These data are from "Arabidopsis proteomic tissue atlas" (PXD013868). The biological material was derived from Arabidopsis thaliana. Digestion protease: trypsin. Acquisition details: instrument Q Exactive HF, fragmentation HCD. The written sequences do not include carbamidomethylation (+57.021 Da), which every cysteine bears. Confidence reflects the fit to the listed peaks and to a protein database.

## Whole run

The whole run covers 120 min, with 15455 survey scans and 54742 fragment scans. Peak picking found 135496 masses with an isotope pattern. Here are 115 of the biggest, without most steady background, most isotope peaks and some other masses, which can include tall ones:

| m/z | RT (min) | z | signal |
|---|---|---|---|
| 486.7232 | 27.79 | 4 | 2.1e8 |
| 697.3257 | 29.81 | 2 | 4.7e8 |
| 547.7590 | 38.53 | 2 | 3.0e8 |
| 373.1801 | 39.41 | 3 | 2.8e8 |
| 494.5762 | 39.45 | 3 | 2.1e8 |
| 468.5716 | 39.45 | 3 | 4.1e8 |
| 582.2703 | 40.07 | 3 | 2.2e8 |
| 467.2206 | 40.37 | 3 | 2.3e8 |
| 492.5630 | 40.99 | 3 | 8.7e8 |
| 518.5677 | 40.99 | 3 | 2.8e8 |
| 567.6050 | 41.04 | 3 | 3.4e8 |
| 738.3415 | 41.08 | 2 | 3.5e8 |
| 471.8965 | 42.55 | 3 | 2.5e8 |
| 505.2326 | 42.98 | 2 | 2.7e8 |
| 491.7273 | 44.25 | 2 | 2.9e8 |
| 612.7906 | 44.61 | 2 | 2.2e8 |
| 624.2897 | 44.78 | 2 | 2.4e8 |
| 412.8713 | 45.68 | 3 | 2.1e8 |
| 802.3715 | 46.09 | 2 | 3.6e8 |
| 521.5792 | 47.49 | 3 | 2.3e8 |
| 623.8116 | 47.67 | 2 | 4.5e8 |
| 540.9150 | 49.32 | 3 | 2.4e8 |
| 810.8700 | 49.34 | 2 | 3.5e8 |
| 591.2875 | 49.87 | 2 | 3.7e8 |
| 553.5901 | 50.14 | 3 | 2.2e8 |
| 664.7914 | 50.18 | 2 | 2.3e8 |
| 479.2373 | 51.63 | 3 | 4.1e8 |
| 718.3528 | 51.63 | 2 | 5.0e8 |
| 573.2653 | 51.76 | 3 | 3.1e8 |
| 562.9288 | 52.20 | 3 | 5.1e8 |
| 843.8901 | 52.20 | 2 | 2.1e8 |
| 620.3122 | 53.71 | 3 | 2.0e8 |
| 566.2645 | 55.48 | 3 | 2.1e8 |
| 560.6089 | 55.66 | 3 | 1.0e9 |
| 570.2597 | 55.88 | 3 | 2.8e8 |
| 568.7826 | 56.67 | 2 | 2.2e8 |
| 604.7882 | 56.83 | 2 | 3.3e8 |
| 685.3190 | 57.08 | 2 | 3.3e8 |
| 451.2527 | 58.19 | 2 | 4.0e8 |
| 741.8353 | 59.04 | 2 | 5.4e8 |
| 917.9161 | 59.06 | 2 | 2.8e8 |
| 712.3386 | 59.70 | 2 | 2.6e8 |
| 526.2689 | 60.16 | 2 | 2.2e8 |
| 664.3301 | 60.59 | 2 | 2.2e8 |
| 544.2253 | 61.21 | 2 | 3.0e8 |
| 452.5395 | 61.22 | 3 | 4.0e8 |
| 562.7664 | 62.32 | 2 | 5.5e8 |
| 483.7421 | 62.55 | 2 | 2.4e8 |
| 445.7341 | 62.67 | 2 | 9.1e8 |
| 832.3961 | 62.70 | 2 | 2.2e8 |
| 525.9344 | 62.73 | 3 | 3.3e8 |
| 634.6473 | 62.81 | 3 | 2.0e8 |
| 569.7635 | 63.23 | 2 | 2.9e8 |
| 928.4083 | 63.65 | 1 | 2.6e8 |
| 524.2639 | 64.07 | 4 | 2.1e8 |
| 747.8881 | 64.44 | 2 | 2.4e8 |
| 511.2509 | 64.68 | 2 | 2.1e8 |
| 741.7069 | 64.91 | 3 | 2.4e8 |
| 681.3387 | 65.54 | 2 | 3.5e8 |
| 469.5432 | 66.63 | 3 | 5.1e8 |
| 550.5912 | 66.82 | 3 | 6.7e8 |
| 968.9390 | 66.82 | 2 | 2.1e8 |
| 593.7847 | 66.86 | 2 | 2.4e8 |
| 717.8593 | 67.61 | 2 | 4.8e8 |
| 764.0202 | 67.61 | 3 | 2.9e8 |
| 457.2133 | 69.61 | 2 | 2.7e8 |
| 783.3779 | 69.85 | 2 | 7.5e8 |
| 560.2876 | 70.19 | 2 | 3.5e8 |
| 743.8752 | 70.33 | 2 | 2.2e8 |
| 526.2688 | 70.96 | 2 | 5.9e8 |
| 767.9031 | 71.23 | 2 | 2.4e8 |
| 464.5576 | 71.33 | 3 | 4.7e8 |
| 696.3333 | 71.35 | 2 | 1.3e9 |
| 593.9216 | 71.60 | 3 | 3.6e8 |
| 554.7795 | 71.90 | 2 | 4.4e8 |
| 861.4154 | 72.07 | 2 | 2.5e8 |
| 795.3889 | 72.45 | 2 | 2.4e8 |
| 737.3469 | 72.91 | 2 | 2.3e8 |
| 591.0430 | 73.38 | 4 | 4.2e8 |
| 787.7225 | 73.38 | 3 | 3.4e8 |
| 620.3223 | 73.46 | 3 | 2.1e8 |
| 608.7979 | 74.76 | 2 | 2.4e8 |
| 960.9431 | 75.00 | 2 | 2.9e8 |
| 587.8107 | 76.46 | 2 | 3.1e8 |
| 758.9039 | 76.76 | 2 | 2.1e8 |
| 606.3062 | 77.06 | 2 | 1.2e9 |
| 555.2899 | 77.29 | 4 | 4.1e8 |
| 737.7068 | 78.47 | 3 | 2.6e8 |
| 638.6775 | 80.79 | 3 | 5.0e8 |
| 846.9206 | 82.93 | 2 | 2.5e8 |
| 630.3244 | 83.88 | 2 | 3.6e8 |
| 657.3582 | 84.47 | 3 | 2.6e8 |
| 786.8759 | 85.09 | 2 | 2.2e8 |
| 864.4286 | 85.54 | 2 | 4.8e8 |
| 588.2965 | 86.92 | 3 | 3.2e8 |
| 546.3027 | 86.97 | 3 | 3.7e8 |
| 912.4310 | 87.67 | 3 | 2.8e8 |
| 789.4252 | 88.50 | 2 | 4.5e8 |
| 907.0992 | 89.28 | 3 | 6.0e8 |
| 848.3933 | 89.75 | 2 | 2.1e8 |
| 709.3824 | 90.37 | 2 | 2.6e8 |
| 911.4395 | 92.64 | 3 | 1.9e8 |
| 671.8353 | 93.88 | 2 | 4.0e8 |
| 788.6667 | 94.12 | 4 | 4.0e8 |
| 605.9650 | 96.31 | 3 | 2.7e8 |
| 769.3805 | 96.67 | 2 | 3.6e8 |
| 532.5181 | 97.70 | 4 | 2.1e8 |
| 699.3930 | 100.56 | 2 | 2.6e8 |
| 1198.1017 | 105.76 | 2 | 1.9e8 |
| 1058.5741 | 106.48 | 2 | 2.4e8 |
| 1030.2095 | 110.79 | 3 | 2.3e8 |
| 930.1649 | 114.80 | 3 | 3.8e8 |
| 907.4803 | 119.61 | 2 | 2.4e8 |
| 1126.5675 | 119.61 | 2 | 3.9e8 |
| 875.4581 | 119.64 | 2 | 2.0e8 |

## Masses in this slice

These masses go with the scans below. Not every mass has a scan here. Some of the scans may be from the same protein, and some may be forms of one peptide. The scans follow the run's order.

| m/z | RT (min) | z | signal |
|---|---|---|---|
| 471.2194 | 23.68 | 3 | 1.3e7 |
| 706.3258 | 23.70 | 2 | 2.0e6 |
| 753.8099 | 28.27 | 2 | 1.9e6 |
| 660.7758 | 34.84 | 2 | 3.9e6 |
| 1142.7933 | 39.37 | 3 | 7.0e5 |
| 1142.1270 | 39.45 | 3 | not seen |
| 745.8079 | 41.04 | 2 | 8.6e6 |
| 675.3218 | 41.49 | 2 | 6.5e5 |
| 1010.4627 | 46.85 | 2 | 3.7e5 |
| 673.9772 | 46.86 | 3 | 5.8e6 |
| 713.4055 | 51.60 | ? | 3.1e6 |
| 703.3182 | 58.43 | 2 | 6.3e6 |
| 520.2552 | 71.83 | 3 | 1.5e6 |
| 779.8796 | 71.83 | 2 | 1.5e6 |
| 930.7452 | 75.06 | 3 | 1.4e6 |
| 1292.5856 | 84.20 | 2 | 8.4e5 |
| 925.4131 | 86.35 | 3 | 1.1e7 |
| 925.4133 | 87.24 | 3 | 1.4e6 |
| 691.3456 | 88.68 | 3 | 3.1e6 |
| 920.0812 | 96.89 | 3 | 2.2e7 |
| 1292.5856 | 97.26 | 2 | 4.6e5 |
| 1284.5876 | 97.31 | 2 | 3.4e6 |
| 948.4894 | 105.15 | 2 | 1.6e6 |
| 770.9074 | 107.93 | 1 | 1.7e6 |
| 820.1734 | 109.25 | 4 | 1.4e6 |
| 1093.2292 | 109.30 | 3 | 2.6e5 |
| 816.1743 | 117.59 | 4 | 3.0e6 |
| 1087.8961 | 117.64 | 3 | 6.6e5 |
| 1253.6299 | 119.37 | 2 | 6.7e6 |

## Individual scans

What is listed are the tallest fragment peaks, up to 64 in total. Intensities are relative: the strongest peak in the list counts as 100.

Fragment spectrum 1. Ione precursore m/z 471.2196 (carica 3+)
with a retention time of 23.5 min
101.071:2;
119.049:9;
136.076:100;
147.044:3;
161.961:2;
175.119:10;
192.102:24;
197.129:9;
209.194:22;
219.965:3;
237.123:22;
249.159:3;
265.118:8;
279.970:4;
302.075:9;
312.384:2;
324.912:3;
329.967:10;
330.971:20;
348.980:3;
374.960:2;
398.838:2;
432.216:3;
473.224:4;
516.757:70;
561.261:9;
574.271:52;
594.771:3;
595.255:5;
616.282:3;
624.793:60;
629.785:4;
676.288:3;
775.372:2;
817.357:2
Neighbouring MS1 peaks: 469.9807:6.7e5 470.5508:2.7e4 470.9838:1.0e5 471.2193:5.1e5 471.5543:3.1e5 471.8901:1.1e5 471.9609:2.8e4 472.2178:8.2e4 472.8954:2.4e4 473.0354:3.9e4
Plausible peptides:
#1 YTDTRVDEQER, 0.99
Protein: 110 kDa U5 small nuclear ribonucleoprotein component CLO (CLO, Q9LNC5) (or a close relative)
Peak annotations: 136.076 immonium Y, 516.757 y8 2+, 624.793 y10 2+, 574.271 y9 2+, 237.123 a2, 175.119 y1, 561.261 y4, 265.118 b2, 676.288 y5, 432.216 y3, 616.282 y10-NH3 2+, 101.071 immonium Q

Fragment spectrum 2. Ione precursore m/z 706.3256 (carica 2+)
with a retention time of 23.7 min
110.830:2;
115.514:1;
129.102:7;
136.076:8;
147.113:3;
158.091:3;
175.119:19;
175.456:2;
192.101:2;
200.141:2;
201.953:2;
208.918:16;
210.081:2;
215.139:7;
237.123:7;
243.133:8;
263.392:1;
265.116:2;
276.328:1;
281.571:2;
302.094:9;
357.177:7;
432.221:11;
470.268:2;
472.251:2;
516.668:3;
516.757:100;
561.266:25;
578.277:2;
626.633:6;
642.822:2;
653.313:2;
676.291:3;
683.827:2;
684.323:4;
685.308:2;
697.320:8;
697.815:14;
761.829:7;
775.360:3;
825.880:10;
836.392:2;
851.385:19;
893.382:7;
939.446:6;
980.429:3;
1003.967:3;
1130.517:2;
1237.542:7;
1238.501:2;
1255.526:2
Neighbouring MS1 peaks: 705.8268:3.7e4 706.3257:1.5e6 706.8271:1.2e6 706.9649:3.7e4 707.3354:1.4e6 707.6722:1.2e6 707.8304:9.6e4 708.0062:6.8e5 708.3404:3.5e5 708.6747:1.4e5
Same neutral mass as scan 1, in a different charge state and at about the same time. Recurring here: scan 1's b2, y1, y3, y4, y5 and y8 2+.
Plausible peptides:
#1 YTDTRVDEQER, 0.99
Protein: 110 kDa U5 small nuclear ribonucleoprotein component CLO (CLO, Q9LNC5) (or a close relative)
Peak annotations: 516.757 y8 2+, 561.266 y4, 175.119 y1, 851.385 b7, 697.815 precursor-NH3 2+, 432.221 y3, 136.076 immonium Y, 697.320 precursor-H2O 2+, 1237.542 b10, 237.123 a2, 980.429 b8, 676.291 y5, 775.360 y6, 158.091 y1-NH3, 1130.517 y9-NH3, 472.251 DTRV internal, 265.116 b2

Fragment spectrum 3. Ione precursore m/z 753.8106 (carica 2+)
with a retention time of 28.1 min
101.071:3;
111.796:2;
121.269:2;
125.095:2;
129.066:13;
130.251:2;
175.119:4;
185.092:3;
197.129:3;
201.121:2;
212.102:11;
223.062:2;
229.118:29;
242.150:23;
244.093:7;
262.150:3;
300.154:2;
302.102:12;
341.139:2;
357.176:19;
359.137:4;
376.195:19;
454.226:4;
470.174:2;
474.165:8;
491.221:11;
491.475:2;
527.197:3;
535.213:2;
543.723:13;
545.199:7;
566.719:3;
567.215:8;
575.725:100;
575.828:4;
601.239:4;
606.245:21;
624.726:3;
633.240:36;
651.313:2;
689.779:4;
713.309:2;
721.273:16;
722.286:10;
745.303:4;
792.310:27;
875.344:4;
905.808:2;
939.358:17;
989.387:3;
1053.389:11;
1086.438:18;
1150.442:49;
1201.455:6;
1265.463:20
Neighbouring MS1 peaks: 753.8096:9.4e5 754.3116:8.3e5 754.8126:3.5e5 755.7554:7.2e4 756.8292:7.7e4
Plausible peptides:
#1 GAIDPNM[Oxidation]ADDDNSR, 0.99
Protein: Urease (URE, Q9SR52)
Peak annotations: 575.725 y10 2+, 1150.442 y10, 633.240 y11 2+, 229.118 ID internal, 792.310 y7, 242.150 b3, 606.245 y5, 1265.463 y11, 376.195 y3, 357.176 b4, 1086.438 y10-CH4SO, 939.358 y8, 721.273 y6, 543.723 y10-CH4SO 2+, 129.066 b2, 212.102 PN internal, 491.221 y4, 1053.389 y9, 567.215 y10-NH3 2+, 474.165 DPNM[Oxidation] internal, 545.199 PNM[Oxidation]AD internal, 601.239 y11-CH4SO 2+, 359.137 PNM[Oxidation] internal, 745.303 precursor-NH3 2+, 875.344 y8-CH4SO, 175.119 y1, 689.779 y12 2+, 454.226 b5, 527.197 y9 2+, 624.726 y11-NH3 2+, 101.071 a2, 566.719 y10-H2O 2+, 262.150 y2, 989.387 y9-CH4SO, 201.121 ID-CO internal, 651.313 b7-CH4SO, 470.174 y8 2+, 300.154 AID internal

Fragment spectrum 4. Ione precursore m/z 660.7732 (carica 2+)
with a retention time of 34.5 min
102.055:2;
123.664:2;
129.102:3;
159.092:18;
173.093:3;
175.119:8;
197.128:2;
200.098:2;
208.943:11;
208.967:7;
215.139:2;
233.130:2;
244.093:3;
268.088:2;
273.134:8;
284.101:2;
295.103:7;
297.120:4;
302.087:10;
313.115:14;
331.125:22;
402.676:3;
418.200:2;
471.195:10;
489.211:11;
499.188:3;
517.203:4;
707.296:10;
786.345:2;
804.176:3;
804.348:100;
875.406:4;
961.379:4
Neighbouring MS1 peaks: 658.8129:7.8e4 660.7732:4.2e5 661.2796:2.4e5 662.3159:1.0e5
Plausible peptides:
#1 ESNWPSSDENR, 0.99
Protein: Uncharacterized protein (AXX17_At3g44550, A0A178V8C7)
Peak annotations: 804.348 y7, 331.125 b3, 159.092 immonium W, 313.115 b3-H2O, 489.211 a4, 707.296 y6, 175.119 y1, 517.203 b4, 244.093 EN internal, 402.676 y7 2+, 499.188 b4-H2O, 418.200 y3, 786.345 y7-H2O, 102.055 a1

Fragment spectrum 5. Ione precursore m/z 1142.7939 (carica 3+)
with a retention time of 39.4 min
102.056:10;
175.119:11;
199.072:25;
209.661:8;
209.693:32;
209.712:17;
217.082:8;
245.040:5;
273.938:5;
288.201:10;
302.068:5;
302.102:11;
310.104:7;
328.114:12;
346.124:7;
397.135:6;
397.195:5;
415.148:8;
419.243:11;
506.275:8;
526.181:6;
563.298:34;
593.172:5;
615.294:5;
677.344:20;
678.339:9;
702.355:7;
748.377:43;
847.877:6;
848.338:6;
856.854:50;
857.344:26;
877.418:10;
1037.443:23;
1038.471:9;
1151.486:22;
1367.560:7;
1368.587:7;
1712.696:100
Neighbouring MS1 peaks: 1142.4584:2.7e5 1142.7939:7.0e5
Plausible peptides: no reliable match

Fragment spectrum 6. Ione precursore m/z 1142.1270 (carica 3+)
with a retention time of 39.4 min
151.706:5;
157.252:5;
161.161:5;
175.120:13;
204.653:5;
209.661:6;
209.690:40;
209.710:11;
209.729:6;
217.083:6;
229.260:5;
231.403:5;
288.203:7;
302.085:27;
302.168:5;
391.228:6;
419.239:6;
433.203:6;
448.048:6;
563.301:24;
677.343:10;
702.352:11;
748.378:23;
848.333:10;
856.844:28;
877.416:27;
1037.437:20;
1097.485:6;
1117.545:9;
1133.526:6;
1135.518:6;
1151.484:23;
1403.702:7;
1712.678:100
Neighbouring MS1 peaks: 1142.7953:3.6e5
Plausible peptides: no confident match

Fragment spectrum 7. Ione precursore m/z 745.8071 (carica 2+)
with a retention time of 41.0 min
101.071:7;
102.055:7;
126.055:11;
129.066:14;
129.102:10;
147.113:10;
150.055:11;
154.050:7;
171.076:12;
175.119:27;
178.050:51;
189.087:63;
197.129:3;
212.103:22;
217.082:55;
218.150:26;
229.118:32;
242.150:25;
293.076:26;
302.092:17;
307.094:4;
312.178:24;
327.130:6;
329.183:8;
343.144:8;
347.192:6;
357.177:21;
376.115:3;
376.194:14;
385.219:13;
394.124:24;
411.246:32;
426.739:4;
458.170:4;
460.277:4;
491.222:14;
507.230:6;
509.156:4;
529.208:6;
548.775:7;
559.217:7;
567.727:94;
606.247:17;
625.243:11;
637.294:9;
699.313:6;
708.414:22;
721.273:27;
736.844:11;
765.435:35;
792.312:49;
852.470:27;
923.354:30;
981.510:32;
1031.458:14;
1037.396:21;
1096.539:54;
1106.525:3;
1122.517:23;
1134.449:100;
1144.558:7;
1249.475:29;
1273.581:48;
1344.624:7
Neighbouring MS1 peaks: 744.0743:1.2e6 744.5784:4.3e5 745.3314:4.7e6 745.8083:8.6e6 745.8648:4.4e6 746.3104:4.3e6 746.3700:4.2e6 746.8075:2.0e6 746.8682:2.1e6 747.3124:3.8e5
Compared with scan 3, this peptide measures about 16.01 Da lighter. The peaks in common include scan 3's b3, b4, y1, y3, y4, y5, y6 and y7. Moved by the same mass, divided by the ion's charge: scan 3's y8 to 923.354, y9 to 1037.396, y10 to 1134.449, y10 2+ to 567.727, y11 to 1249.475.
Plausible peptides:
#1 GAIDPNMADDDNSR, 0.90
Protein: Urease (URE, Q9SR52)
Peak annotations: 1134.449 y10, 567.727 y10 2+, 792.312 y7, 923.354 y8, 1249.475 y11, 175.119 y1, 721.273 y6, 242.150 b3, 357.177 b4, 1037.396 y9, 606.247 y5, 129.066 b2, 491.222 y4, 376.194 y3, 625.243 y11 2+, 343.144 PNM internal, 329.183 a4, 101.071 a2, 559.217 y10-NH3 2+, 529.208 PNMAD internal, 327.130 DPN internal, 699.313 b7, 458.170 DPNM internal
Apparently also in the isolation window: RLDTGEETELEAK [z=2] - 147.113 y1, 218.150 y2, 347.192 y3, 385.219 b3, 460.277 y4, 1031.458 b9, 1106.525 y10, 1344.624 b12

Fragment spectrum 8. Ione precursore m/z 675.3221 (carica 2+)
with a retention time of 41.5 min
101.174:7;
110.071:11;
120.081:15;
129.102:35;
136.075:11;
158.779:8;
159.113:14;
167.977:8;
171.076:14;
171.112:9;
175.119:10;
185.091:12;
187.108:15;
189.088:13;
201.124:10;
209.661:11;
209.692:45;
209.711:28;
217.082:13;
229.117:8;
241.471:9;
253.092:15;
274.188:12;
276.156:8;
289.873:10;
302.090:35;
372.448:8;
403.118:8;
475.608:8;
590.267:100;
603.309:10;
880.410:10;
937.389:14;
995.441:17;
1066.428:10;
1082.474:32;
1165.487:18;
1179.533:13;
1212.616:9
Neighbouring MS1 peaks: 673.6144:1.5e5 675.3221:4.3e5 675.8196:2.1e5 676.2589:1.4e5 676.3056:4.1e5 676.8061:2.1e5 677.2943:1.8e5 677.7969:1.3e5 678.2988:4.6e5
Plausible peptides:
#1 VAPSDGGYEAEVR, 0.99
Protein: T21E18.2 protein (T21E18.2, Q9LNE9)
Peak annotations: 590.267 y11 2+, 1082.474 y10, 995.441 y9, 1179.533 y11, 274.188 y2, 136.075 immonium Y, 603.309 y5, 880.410 y8, 175.119 y1, 171.112 b2

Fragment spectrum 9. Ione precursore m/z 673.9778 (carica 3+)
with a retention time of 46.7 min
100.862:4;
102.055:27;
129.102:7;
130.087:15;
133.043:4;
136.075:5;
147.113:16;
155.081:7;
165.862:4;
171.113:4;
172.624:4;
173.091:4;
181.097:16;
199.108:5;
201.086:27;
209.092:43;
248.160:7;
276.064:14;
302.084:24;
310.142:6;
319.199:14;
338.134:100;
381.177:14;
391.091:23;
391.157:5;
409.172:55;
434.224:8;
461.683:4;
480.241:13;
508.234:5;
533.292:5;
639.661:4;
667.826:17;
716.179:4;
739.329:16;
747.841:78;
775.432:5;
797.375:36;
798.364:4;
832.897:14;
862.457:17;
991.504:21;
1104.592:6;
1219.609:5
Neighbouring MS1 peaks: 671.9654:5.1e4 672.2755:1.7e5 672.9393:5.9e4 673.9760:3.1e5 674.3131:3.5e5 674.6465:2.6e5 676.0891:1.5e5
Plausible peptides:
#1 EPEAVCDDIESNKVDATK, 0.99
Protein: T21E18.2 protein (T21E18.2, Q9LNE9)
Peak annotations: 338.134 b3-H2O, 747.841 y13 2+, 409.172 b4-H2O, 209.092 b2-H2O, 797.375 y14 2+, 102.055 a1, 201.086 EA internal, 391.091 CDD internal, 991.504 y9, 667.826 y12 2+, 862.457 y8, 739.329 y13-NH3 2+, 147.113 y1, 130.087 y1-NH3, 276.064 CD internal, 832.897 y15 2+, 319.199 y3, 434.224 y4, 129.102 y1-H2O, 155.081 AT-H2O internal, 248.160 y2, 1104.592 y10, 775.432 y7, 533.292 y5, 1219.609 y11, 199.108 a2, 508.234 b5-H2O, 171.113 AV internal, 173.091 AT internal, 133.043 immonium C(cam)

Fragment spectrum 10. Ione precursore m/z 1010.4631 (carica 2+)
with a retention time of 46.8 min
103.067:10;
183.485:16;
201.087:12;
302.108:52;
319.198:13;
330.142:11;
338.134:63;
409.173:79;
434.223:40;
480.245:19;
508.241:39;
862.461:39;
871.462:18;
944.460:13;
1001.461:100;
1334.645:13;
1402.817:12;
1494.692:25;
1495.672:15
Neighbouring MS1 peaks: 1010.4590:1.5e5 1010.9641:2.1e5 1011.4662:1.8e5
Same neutral mass as scan 9, at another charge and at about the same time. The peaks in common include scan 9's y3, y4 and y8.
Plausible peptides:
#1 EPEAVCDDIESNKVDATK, 0.90
Protein: T21E18.2 protein (T21E18.2, Q9LNE9)
Peak annotations: 1001.461 precursor-H2O 2+, 409.173 b4-H2O, 338.134 b3-H2O, 434.223 y4, 508.241 b5-H2O, 862.461 y8, 1494.692 y13, 319.198 y3, 1334.645 y12, 201.087 EA internal

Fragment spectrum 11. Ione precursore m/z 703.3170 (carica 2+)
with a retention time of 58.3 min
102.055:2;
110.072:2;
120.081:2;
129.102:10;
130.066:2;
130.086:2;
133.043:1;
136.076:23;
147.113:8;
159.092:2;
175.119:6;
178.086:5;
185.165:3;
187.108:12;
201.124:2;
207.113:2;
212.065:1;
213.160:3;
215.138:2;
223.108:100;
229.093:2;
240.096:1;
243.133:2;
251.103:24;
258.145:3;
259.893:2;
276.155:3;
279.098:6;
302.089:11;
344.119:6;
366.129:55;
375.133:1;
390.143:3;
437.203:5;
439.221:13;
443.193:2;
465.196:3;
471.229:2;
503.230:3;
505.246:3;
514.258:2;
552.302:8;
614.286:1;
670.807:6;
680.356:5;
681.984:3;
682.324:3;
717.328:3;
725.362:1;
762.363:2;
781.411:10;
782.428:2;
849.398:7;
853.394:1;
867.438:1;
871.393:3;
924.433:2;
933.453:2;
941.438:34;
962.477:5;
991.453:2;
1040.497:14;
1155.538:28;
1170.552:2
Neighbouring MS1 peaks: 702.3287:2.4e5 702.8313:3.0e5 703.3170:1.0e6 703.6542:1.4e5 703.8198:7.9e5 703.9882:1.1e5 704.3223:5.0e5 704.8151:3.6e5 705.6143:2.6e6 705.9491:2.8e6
Plausible peptides:
#1 SYDVCTQLYEK, 0.99
Protein: Protein RRP6-like 2 (RRP6L2, A9LLI7)
Peak annotations: 223.108 a2, 366.129 b3, 941.438 y7, 1155.538 y9, 251.103 b2, 136.076 immonium Y, 1040.497 y8, 439.221 y3, 129.102 y1-H2O, 781.411 y6, 147.113 y1, 552.302 y4, 279.098 YD internal, 680.356 y5, 437.203 a4, 465.196 b4, 503.230 CTQL internal, 258.145 y2-H2O, 276.155 y2, 390.143 CTQ internal, 130.086 y1-NH3, 102.055 immonium E, 471.229 y7 2+, 375.133 DVC internal, 133.043 immonium C(cam)

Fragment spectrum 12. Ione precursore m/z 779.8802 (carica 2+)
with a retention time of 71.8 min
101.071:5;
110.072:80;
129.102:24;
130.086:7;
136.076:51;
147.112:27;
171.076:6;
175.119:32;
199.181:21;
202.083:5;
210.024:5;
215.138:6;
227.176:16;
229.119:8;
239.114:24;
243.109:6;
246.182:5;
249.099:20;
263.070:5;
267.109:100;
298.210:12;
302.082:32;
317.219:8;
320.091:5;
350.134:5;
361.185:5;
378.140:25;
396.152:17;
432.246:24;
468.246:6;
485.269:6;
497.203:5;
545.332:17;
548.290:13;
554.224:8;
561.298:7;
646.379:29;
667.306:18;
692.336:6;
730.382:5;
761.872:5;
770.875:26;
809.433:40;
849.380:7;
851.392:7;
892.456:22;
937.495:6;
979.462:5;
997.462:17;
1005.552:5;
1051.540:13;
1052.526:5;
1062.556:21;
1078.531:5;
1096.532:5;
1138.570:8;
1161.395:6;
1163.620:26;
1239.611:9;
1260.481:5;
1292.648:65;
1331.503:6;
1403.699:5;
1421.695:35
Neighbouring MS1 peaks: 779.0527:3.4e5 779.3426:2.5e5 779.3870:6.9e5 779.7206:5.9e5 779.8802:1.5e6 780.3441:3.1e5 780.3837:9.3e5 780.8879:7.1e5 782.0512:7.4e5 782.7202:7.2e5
Plausible peptides:
#1 HEETGLLSMSIADR, 0.99
Protein: Cellulose synthase (AT9943_LOCUS17311, A0A7G2F7Q9)
Peak annotations: 267.109 b2, 110.072 immonium H, 1292.648 y12, 1421.695 y13, 175.119 y1, 1163.620 y11, 770.875 precursor-H2O 2+, 378.140 b3-H2O, 239.114 a2, 892.456 y8, 199.181 LL-CO internal, 1062.556 y10, 249.099 b2-H2O, 667.306 b6, 396.152 b3, 227.176 LL internal, 554.224 b5, 561.298 y5, 692.336 y6, 1005.552 y9, 497.203 b4, 361.185 y3, 1403.699 y13-H2O
Apparently also in the isolation window: EGYYKLDQVTSNQYTIDAVK [z=3] - 147.112 y1, 246.182 y2, 317.219 y3, 350.134 b3, 432.246 y4, 545.332 y5, 646.379 y6, 937.495 y8, 997.462 b8, 1051.540 y9, 1096.532 b9, 1138.570 y10

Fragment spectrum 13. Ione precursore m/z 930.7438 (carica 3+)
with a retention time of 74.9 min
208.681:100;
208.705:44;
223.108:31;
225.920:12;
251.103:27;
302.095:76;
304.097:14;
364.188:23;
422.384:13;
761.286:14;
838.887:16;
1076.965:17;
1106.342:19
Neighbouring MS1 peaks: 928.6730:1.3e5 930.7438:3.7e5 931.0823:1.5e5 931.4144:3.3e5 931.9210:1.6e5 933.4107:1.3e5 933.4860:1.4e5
Plausible peptides:
#1 SYLCNIM[Oxidation]DTPGHVNFSDEM[Oxidation]TASLR, 0.60
#2 other, 0.40
Protein: 110 kDa U5 small nuclear ribonucleoprotein component CLO (CLO, Q9LNC5), if the peptide is right
Peak annotations: 223.108 a2, 251.103 b2, 364.188 b3, 1076.965 y19 2+, 838.887 y15 2+

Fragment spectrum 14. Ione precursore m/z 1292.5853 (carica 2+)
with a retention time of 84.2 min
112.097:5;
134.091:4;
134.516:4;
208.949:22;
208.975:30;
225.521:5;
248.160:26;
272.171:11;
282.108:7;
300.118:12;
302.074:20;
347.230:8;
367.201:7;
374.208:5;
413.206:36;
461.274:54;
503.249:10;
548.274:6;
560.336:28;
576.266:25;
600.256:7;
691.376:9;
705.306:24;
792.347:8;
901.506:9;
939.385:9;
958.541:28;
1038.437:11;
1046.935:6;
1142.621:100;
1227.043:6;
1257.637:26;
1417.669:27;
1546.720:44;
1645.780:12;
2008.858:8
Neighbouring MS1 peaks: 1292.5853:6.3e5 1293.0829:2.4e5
Plausible peptides:
#1 DSPIYESM[Oxidation]VECDPSGPLMVNVTK, 0.99
Protein: 110 kDa U5 small nuclear ribonucleoprotein component CLO (CLO, Q9LNC5) (or a close relative)
Peak annotations: 1142.621 y11, 461.274 y4, 1546.720 y14, 413.206 b4, 958.541 y9, 560.336 y5, 1417.669 y13, 1257.637 y12, 248.160 y2, 576.266 b5, 705.306 b6, 1645.780 y15, 300.118 b3, 1038.437 b9, 503.249 PIYE internal, 691.376 y6, 939.385 b8, 901.506 y8, 347.230 y3, 792.347 b7, 282.108 b3-H2O, 548.274 a5, 374.208 PIY internal

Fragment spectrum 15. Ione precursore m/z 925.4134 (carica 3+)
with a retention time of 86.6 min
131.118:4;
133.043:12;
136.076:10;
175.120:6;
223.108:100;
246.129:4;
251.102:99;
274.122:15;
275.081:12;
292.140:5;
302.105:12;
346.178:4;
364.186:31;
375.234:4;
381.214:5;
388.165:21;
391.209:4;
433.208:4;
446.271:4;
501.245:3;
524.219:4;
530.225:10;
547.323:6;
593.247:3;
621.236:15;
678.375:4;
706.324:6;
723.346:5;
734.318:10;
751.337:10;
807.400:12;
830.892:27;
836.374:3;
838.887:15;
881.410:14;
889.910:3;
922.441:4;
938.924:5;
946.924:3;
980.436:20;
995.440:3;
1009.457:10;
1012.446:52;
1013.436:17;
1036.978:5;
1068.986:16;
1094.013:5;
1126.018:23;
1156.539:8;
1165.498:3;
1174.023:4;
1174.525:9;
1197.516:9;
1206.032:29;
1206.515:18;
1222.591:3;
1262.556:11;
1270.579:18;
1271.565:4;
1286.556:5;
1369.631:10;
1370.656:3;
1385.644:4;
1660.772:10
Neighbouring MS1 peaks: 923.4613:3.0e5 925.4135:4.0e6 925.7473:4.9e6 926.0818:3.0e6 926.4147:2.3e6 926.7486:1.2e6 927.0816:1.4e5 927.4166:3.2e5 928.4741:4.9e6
Plausible peptides:
#1 SYLCNIM[Oxidation]DTPGHVNFSDEMTASLR, 0.99
Protein: 110 kDa U5 small nuclear ribonucleoprotein component CLO (CLO, Q9LNC5)
Peak annotations: 223.108 a2, 251.102 b2, 1012.446 y18 2+, 364.186 b3, 1206.032 y21 2+, 830.892 y15 2+, 1126.018 y20 2+, 388.165 LCN internal, 1270.579 y11, 1068.986 y19 2+, 621.236 b5-NH3, 274.122 LC internal, 881.410 y16 2+, 275.081 CN internal, 807.400 y7, 133.043 immonium C(cam), 1262.556 y22 2+, 751.337 b6, 734.318 b6-NH3, 1660.772 y15, 136.076 immonium Y, 1009.457 y9, 1369.631 y12, 1197.516 y21-NH3 2+, 1174.525 y21-CH4SO 2+ M+1, 1156.539 y10, 547.323 y5, 175.120 y1, 723.346 a6, 1094.013 y20-CH4SO 2+, 292.140 PGH internal, 938.924 y17 2+, 346.178 b3-H2O, 1174.023 y21-CH4SO 2+, 446.271 y4, 524.219 b4, 375.234 y3, 391.209 PGHV internal, 922.441 y8, 501.245 LCNI internal

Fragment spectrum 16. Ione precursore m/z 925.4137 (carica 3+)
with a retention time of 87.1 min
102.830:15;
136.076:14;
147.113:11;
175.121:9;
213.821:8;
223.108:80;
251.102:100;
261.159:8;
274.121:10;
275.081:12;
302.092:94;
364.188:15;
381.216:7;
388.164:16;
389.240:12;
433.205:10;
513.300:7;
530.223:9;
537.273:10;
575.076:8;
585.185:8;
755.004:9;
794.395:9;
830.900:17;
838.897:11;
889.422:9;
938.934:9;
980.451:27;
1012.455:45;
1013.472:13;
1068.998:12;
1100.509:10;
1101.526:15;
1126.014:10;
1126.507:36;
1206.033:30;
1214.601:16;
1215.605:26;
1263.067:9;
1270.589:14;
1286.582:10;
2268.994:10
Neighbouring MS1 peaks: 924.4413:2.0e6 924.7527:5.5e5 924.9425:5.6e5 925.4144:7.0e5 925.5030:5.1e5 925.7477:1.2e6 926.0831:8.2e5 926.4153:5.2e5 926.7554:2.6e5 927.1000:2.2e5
Same precursor as scan 15. Recurring here: that scan's y1, y11, y15 2+, y17 2+, y18 2+, y19 2+, y20 2+ and y21 2+.
Plausible peptides:
#1 SYLCNIM[Oxidation]DTPGHVNFSDEMTASLR, 0.50
#2 SYLCNIMDTPGHVNFSDEM[Oxidation]TASLR, 0.35
Protein: 110 kDa U5 small nuclear ribonucleoprotein component CLO (CLO, Q9LNC5)
Peak annotations, taking the likeliest candidate: 251.102 b2, 223.108 a2, 1012.455 y18 2+, 1206.033 y21 2+, 980.451 y18-CH4SO 2+, 830.900 y15 2+, 364.188 b3, 136.076 immonium Y, 1270.589 y11, 1068.998 y19 2+, 275.081 CN internal, 1126.014 y20 2+, 938.934 y17 2+, 175.121 y1

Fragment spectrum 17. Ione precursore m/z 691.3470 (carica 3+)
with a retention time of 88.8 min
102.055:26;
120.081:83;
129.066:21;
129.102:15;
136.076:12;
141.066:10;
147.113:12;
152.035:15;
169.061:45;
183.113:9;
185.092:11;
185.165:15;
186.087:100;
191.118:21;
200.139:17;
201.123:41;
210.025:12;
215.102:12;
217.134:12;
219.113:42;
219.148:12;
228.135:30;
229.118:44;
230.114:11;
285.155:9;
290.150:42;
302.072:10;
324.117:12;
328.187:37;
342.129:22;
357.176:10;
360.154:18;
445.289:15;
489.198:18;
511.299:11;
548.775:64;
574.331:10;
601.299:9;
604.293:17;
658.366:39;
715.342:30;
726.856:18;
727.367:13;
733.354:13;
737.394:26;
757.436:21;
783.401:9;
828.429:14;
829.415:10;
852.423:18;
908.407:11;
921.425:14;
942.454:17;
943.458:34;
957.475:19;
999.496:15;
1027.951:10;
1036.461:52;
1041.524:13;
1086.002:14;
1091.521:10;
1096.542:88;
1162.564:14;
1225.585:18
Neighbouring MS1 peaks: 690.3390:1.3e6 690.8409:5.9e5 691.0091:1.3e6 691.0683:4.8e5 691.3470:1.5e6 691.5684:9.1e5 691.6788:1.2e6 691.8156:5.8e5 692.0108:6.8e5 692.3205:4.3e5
Plausible peptides:
#1 QTEFLNIEPFDYEAARK at M+1, 0.99
Protein: Protein RRP6-like 2 (RRP6L2, A9LLI7)
Peak annotations: 1096.542 y9, 120.081 immonium F, 548.775 y9 2+, 715.342 b6-H2O, 102.055 immonium E, 737.394 y6, 342.129 b3-NH3, 957.475 b8-H2O, 726.856 y12 2+, 360.154 PFD internal, 1225.585 y10, 852.423 y7, 489.198 b4-NH3, 604.293 y10-H2O 2+, 999.496 y8, 445.289 y4, 129.102 y1-H2O, 828.429 b7-H2O, 733.354 b6, 136.076 immonium Y, 147.113 y1, 230.114 b2, 574.331 y5, 829.415 b7-NH3, 357.176 NIE internal, 783.401 y13 2+, 601.299 b5-H2O

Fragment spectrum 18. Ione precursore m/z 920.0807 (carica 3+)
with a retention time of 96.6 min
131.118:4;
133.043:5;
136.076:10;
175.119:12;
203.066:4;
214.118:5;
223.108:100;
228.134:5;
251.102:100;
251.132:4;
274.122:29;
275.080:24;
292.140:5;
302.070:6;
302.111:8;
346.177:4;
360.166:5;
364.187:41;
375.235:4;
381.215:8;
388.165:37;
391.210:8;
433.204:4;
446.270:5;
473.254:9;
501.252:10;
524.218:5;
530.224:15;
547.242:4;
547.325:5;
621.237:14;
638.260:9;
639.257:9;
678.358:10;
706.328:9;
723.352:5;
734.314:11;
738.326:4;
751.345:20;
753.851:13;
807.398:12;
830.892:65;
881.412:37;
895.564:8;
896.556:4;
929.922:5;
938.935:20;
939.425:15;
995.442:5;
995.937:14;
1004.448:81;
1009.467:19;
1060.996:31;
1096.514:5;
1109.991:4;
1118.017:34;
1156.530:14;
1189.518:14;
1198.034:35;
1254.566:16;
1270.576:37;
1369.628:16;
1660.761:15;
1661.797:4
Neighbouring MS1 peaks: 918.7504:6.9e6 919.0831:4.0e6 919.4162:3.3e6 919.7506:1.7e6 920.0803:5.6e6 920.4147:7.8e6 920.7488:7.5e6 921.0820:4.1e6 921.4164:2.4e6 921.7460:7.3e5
Against scan 15, this peptide measures about 16.00 Da lighter. Shared peaks include scan 15's y9, y10, y11, y12, y15, y15 2+, y16 2+ and y17 2+. Moved by the same mass, divided by the ion's charge: scan 15's y18 2+ to 1004.448, y19 2+ to 1060.996, y20 2+ to 1118.017, y21 2+ to 1198.034, y22 2+ to 1254.566.
Plausible peptides:
#1 SYLCNIMDTPGHVNFSDEMTASLR, 0.99
Protein: 110 kDa U5 small nuclear ribonucleoprotein component CLO (CLO, Q9LNC5)
Peak annotations: 251.102 b2, 223.108 a2, 1004.448 y18 2+, 830.892 y15 2+, 364.187 b3, 881.412 y16 2+, 388.165 LCN internal, 1270.576 y11, 1198.034 y21 2+, 1118.017 y20 2+, 1060.996 y19 2+, 274.122 LC internal, 275.080 CN internal, 938.935 y17 2+, 751.345 b6, 1009.467 y9, 1369.628 y12, 1254.566 y22 2+, 1660.761 y15, 995.937 y18-NH3 2+, 1156.530 y10, 621.237 b5-NH3, 1189.518 y21-NH3 2+, 753.851 y13 2+, 175.119 y1, 807.398 y7, 734.314 b6-NH3, 678.358 y6, 501.252 LCNI internal, 136.076 immonium Y, 638.260 b5, 391.210 PGHV internal, 524.218 b4, 929.922 y17-H2O 2+, 723.352 a6, 133.043 immonium C(cam), 292.140 PGH internal, 214.118 VN internal, 228.134 NI internal, 446.270 y4, 547.325 y5, 995.442 y18-H2O 2+, 375.235 y3, 203.066 SD internal, 346.177 b3-H2O

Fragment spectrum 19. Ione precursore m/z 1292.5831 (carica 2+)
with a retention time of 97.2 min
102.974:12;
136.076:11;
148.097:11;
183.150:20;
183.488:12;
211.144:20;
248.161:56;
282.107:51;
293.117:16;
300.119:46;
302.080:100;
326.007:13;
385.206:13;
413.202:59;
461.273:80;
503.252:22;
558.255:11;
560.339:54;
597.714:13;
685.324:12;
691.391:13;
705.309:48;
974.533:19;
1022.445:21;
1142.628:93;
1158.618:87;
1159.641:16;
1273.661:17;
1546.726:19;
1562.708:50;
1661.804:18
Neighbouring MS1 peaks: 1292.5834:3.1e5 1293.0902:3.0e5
Same precursor as scan 14, but 13 min later. A modification may sit on another residue here, which would move the fragments between the two sites. Shared peaks include that scan's b3, b4, b6, y2, y4 and y5.
Plausible peptides:
#1 DSPIYESMVECDPSGPLM[Oxidation]VNVTK, 0.99
Protein: 110 kDa U5 small nuclear ribonucleoprotein component CLO (CLO, Q9LNC5) (or a close relative)
Peak annotations: 1158.618 y11, 461.273 y4, 413.202 b4, 248.161 y2, 560.339 y5, 282.107 b3-H2O, 1562.708 y14, 705.309 b6, 300.119 b3, 503.252 PIYE internal, 1022.445 b9, 183.150 PI-CO internal, 211.144 PI internal, 974.533 y9, 385.206 a4, 558.255 b5-H2O, 136.076 immonium Y

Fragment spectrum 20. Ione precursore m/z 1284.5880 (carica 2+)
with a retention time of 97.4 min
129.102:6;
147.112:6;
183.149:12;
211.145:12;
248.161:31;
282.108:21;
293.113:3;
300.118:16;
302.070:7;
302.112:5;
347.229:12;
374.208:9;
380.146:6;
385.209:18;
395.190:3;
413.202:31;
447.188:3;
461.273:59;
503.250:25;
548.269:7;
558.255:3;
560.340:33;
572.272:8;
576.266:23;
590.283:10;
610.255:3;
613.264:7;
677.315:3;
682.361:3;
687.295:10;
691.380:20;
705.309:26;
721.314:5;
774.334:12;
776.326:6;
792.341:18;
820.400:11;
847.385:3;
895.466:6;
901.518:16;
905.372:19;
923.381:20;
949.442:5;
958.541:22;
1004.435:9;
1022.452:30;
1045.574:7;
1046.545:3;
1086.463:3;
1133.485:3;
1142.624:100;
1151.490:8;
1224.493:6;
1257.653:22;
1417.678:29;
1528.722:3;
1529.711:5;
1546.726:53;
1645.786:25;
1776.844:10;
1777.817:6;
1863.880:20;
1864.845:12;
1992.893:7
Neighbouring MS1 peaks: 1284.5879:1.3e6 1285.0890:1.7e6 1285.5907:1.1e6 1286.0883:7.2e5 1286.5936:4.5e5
Compared with scan 19, this peptide measures about 15.99 Da lighter. Shared peaks include that scan's b3, b4, b6, b9, y2, y4 and y5. Shifted by that mass: scan 19's y9 to 958.541, y11 to 1142.624, y14 to 1546.726.
Plausible peptides:
#1 DSPIYESMVECDPSGPLMVNVTK, 0.99
Protein: 110 kDa U5 small nuclear ribonucleoprotein component CLO (CLO, Q9LNC5) (or a close relative)
Peak annotations: 1142.624 y11, 461.273 y4, 1546.726 y14, 560.340 y5, 413.202 b4, 248.161 y2, 1022.452 b9, 1417.678 y13, 705.309 b6, 1645.786 y15, 503.250 PIYE internal, 576.266 b5, 1257.653 y12, 958.541 y9, 282.108 b3-H2O, 923.381 b8, 691.380 y6, 1863.880 y17, 905.372 b8-H2O, 385.209 a4, 792.341 b7, 300.118 b3, 901.518 y8, 774.334 b7-H2O, 211.145 PI internal, 183.149 PI-CO internal, 347.229 y3, 590.283 PIYES internal, 687.295 b6-H2O, 1776.844 y16, 374.208 PIY internal, 1004.435 b9-H2O, 1151.490 b10, 1992.893 y18, 548.269 a5, 1045.574 y10, 129.102 y1-H2O, 380.146 YES internal, 147.112 y1, 1529.711 y14-NH3, 1528.722 y14-H2O, 558.255 b5-H2O, 395.190 b4-H2O, 1133.485 b10-H2O, 447.188 ESMV internal, 293.113 YE internal, 677.315 a6

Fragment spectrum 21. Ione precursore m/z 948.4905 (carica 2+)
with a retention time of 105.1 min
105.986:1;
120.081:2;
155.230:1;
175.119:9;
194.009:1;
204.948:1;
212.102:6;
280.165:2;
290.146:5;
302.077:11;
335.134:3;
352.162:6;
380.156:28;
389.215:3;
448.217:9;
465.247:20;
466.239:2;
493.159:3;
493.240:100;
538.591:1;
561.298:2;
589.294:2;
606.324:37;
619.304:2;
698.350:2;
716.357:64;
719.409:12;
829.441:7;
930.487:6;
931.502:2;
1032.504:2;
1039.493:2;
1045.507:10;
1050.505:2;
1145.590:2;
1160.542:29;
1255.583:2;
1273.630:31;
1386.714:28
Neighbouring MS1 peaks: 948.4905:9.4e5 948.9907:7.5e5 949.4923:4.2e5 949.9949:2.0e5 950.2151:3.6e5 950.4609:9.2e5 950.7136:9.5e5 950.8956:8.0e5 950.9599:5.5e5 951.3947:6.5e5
Plausible peptides:
#1 QGPNILLDDTLPTEVDR, 0.99
Protein: 110 kDa U5 small nuclear ribonucleoprotein component CLO (CLO, Q9LNC5)
Peak annotations: 493.240 b5-NH3, 716.357 y6, 606.324 b6-NH3, 1273.630 y11, 1160.542 y10, 1386.714 y12, 380.156 b4-NH3, 719.409 b7-NH3, 1045.507 y9, 175.119 y1, 829.441 y7, 930.487 y8, 212.102 PN internal, 290.146 y2, 389.215 y3, 1050.505 b10-NH3, 698.350 y6-H2O, 619.304 y5

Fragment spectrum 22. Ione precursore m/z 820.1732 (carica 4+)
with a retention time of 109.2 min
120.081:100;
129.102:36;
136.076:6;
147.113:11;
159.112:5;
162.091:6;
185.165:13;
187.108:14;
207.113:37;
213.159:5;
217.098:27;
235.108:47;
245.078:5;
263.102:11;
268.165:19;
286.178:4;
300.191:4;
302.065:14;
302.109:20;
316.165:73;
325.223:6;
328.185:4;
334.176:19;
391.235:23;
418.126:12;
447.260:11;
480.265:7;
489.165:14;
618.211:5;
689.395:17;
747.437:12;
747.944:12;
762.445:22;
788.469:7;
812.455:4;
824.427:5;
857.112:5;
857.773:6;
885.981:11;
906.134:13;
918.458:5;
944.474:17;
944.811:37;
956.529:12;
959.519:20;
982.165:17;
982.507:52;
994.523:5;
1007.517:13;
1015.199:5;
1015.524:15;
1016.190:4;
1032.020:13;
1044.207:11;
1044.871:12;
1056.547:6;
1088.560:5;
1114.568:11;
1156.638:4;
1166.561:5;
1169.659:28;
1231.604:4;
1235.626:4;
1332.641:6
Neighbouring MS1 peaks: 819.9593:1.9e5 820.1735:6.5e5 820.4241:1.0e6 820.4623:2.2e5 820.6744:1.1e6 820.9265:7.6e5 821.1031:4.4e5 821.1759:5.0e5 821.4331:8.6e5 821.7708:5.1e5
Plausible peptides:
#1 FSVLDFVDKDVNEM[Oxidation]EPVKPLPLEQTPFK, 0.90
Protein: Protein RRP6-like 2 (RRP6L2, A9LLI7)
Peak annotations: 120.081 immonium F, 316.165 b3-H2O, 982.507 y25 3+ M+1, 235.108 b2, 944.811 y24 3+ M+1, 207.113 a2, 129.102 y1-H2O, 1169.659 y10, 217.098 b2-H2O, 391.235 y3, 959.519 y8, 334.176 b3, 944.474 y24 3+, 982.165 y25 3+, 187.108 SV internal, 906.134 y23 3+, 185.165 VL-CO internal, 747.944 y13 2+ M+1, 747.437 y13 2+, 263.102 DF internal, 1044.207 y27 3+, 447.260 b4, 147.113 y1, 480.265 y8 2+, 325.223 PVK internal, 1056.547 y18 2+, 1015.199 y26 3+, 857.112 y22 3+, 213.159 VL internal, 1166.561 b10, 159.112 SV-CO internal, 1235.626 y21 2+, 328.185 VLD internal, 300.191 SVL internal

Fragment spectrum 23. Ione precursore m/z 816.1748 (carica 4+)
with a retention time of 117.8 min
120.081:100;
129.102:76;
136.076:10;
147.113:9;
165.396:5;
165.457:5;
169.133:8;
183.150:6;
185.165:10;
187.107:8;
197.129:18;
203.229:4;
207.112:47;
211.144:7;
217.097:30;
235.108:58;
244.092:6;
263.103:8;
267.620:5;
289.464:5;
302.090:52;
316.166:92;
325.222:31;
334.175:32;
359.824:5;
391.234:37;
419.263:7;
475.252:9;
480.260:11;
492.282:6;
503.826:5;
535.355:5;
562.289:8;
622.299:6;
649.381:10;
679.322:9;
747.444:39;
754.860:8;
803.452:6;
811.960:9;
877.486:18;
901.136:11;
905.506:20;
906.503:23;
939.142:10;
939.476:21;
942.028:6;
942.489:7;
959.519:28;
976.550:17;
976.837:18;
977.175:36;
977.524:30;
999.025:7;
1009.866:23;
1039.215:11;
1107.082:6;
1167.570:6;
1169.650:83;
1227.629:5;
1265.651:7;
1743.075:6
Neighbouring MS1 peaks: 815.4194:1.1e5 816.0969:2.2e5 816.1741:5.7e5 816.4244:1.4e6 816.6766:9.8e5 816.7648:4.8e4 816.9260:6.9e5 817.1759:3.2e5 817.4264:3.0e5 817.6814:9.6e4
Compared with scan 22, this peptide measures about 15.99 Da lighter. Shared peaks include scan 22's b2, b3, y1, y3, y8, y8 2+, y10 and y13 2+. Shifted by that mass, divided by the ion's charge: that scan's y21 2+ to 1227.629, y24 3+ to 939.142, y25 3+ to 976.837, y26 3+ to 1009.866.
Plausible peptides:
#1 FSVLDFVDKDVNEMEPVKPLPLEQTPFK, 0.99
Protein: Protein RRP6-like 2 (RRP6L2, A9LLI7)
Peak annotations: 120.081 immonium F, 316.166 b3-H2O, 1169.650 y10, 129.102 y1-H2O, 235.108 b2, 207.112 a2, 747.444 y13 2+, 391.234 y3, 977.175 y25 3+ M+1, 334.175 b3, 325.222 PVK internal, 217.097 b2-H2O, 959.519 y8, 1009.866 y26 3+, 939.476 y24 3+ M+1, 877.486 y15 2+, 976.837 y25 3+, 197.129 PV internal, 480.260 y8 2+, 1039.215 b27 3+, 939.142 y24 3+, 649.381 y11 2+, 475.252 y4-NH3, 811.960 y14 2+, 147.113 y1, 263.103 DF internal, 169.133 PV-CO internal, 187.107 SV internal, 754.860 b13 2+, 562.289 b5, 999.025 y17 2+, 942.489 y8-NH3, 1265.651 b11, 211.144 PL internal, 803.452 y14-NH3 2+, 244.092 NE internal, 492.282 y4, 183.150 PL-CO internal, 1227.629 y21 2+

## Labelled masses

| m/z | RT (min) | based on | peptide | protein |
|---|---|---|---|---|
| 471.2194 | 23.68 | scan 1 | YTDTRVDEQER | CLO (or a close relative) |
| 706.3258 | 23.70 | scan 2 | YTDTRVDEQER | CLO (or a close relative) |
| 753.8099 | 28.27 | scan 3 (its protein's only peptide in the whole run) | GAIDPNM[Oxidation]ADDDNSR | URE (rests on one peptide) |
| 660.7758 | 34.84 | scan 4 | ESNWPSSDENR | Uncharacterized protein (A0A178V8C7) |
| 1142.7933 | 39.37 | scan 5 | unknown | - |
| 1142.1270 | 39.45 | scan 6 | unknown | - |
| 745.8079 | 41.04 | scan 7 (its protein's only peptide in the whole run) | GAIDPNMADDDNSR | URE (rests on one peptide) |
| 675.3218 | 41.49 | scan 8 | VAPSDGGYEAEVR | T21E18.2 |
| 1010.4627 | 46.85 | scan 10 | EPEAVCDDIESNKVDATK | T21E18.2 |
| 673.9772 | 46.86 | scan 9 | EPEAVCDDIESNKVDATK | T21E18.2 |
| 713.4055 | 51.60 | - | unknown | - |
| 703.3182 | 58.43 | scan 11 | SYDVCTQLYEK | RRP6L2 |
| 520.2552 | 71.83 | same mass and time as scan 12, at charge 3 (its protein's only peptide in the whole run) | HEETGLLSMSIADR | Cellulose synthase (A0A7G2F7Q9) (rests on one peptide) |
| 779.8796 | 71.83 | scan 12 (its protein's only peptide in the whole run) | HEETGLLSMSIADR | Cellulose synthase (A0A7G2F7Q9) (rests on one peptide) |
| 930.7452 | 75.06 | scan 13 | SYLCNIM[Oxidation]DTPGHVNFSDEM[Oxidation]TASLR (uncertain) | CLO, if the peptide is right |
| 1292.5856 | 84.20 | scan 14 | DSPIYESM[Oxidation]VECDPSGPLMVNVTK | CLO (or a close relative) |
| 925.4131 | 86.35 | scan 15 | SYLCNIM[Oxidation]DTPGHVNFSDEMTASLR | CLO |
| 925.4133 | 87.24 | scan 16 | SYLCNIM[Oxidation]DTPGHVNFSDEMTASLR (site uncertain) | CLO |
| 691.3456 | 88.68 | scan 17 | QTEFLNIEPFDYEAARK at M+1 | RRP6L2 |
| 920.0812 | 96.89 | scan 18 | SYLCNIMDTPGHVNFSDEMTASLR | CLO |
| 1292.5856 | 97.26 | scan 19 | DSPIYESMVECDPSGPLM[Oxidation]VNVTK | CLO (or a close relative) |
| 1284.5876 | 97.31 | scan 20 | DSPIYESMVECDPSGPLMVNVTK | CLO (or a close relative) |
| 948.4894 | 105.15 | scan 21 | QGPNILLDDTLPTEVDR | CLO |
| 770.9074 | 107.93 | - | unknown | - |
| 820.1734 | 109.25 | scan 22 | FSVLDFVDKDVNEM[Oxidation]EPVKPLPLEQTPFK | RRP6L2 |
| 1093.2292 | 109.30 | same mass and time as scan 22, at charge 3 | FSVLDFVDKDVNEM[Oxidation]EPVKPLPLEQTPFK | RRP6L2 |
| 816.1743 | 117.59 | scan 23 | FSVLDFVDKDVNEMEPVKPLPLEQTPFK | RRP6L2 |
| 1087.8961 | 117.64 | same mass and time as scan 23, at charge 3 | FSVLDFVDKDVNEMEPVKPLPLEQTPFK | RRP6L2 |
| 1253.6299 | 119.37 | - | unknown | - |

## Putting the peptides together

- Scans 1, 2, 14, 15, 16, 18, 19, 20 and 21: 4 peptides of 110 kDa U5 small nuclear ribonucleoprotein component CLO (CLO, Q9LNC5). These scans cover residues 178-188, 208-231, 472-494 and 754-770 of its 987 residues. 2 of the peptides could also come from a close relative. Scan 13 may belong here too.
- Scans 8, 9 and 10: 2 peptides of T21E18.2 protein (T21E18.2, Q9LNE9). These scans cover residues 1299-1316 and 1574-1586 of its 1628 residues.
- Scans 11, 17, 22 and 23: 3 peptides of Protein RRP6-like 2 (RRP6L2, A9LLI7). These scans cover residues 234-261, 449-459 and 801-817 of its 870 residues.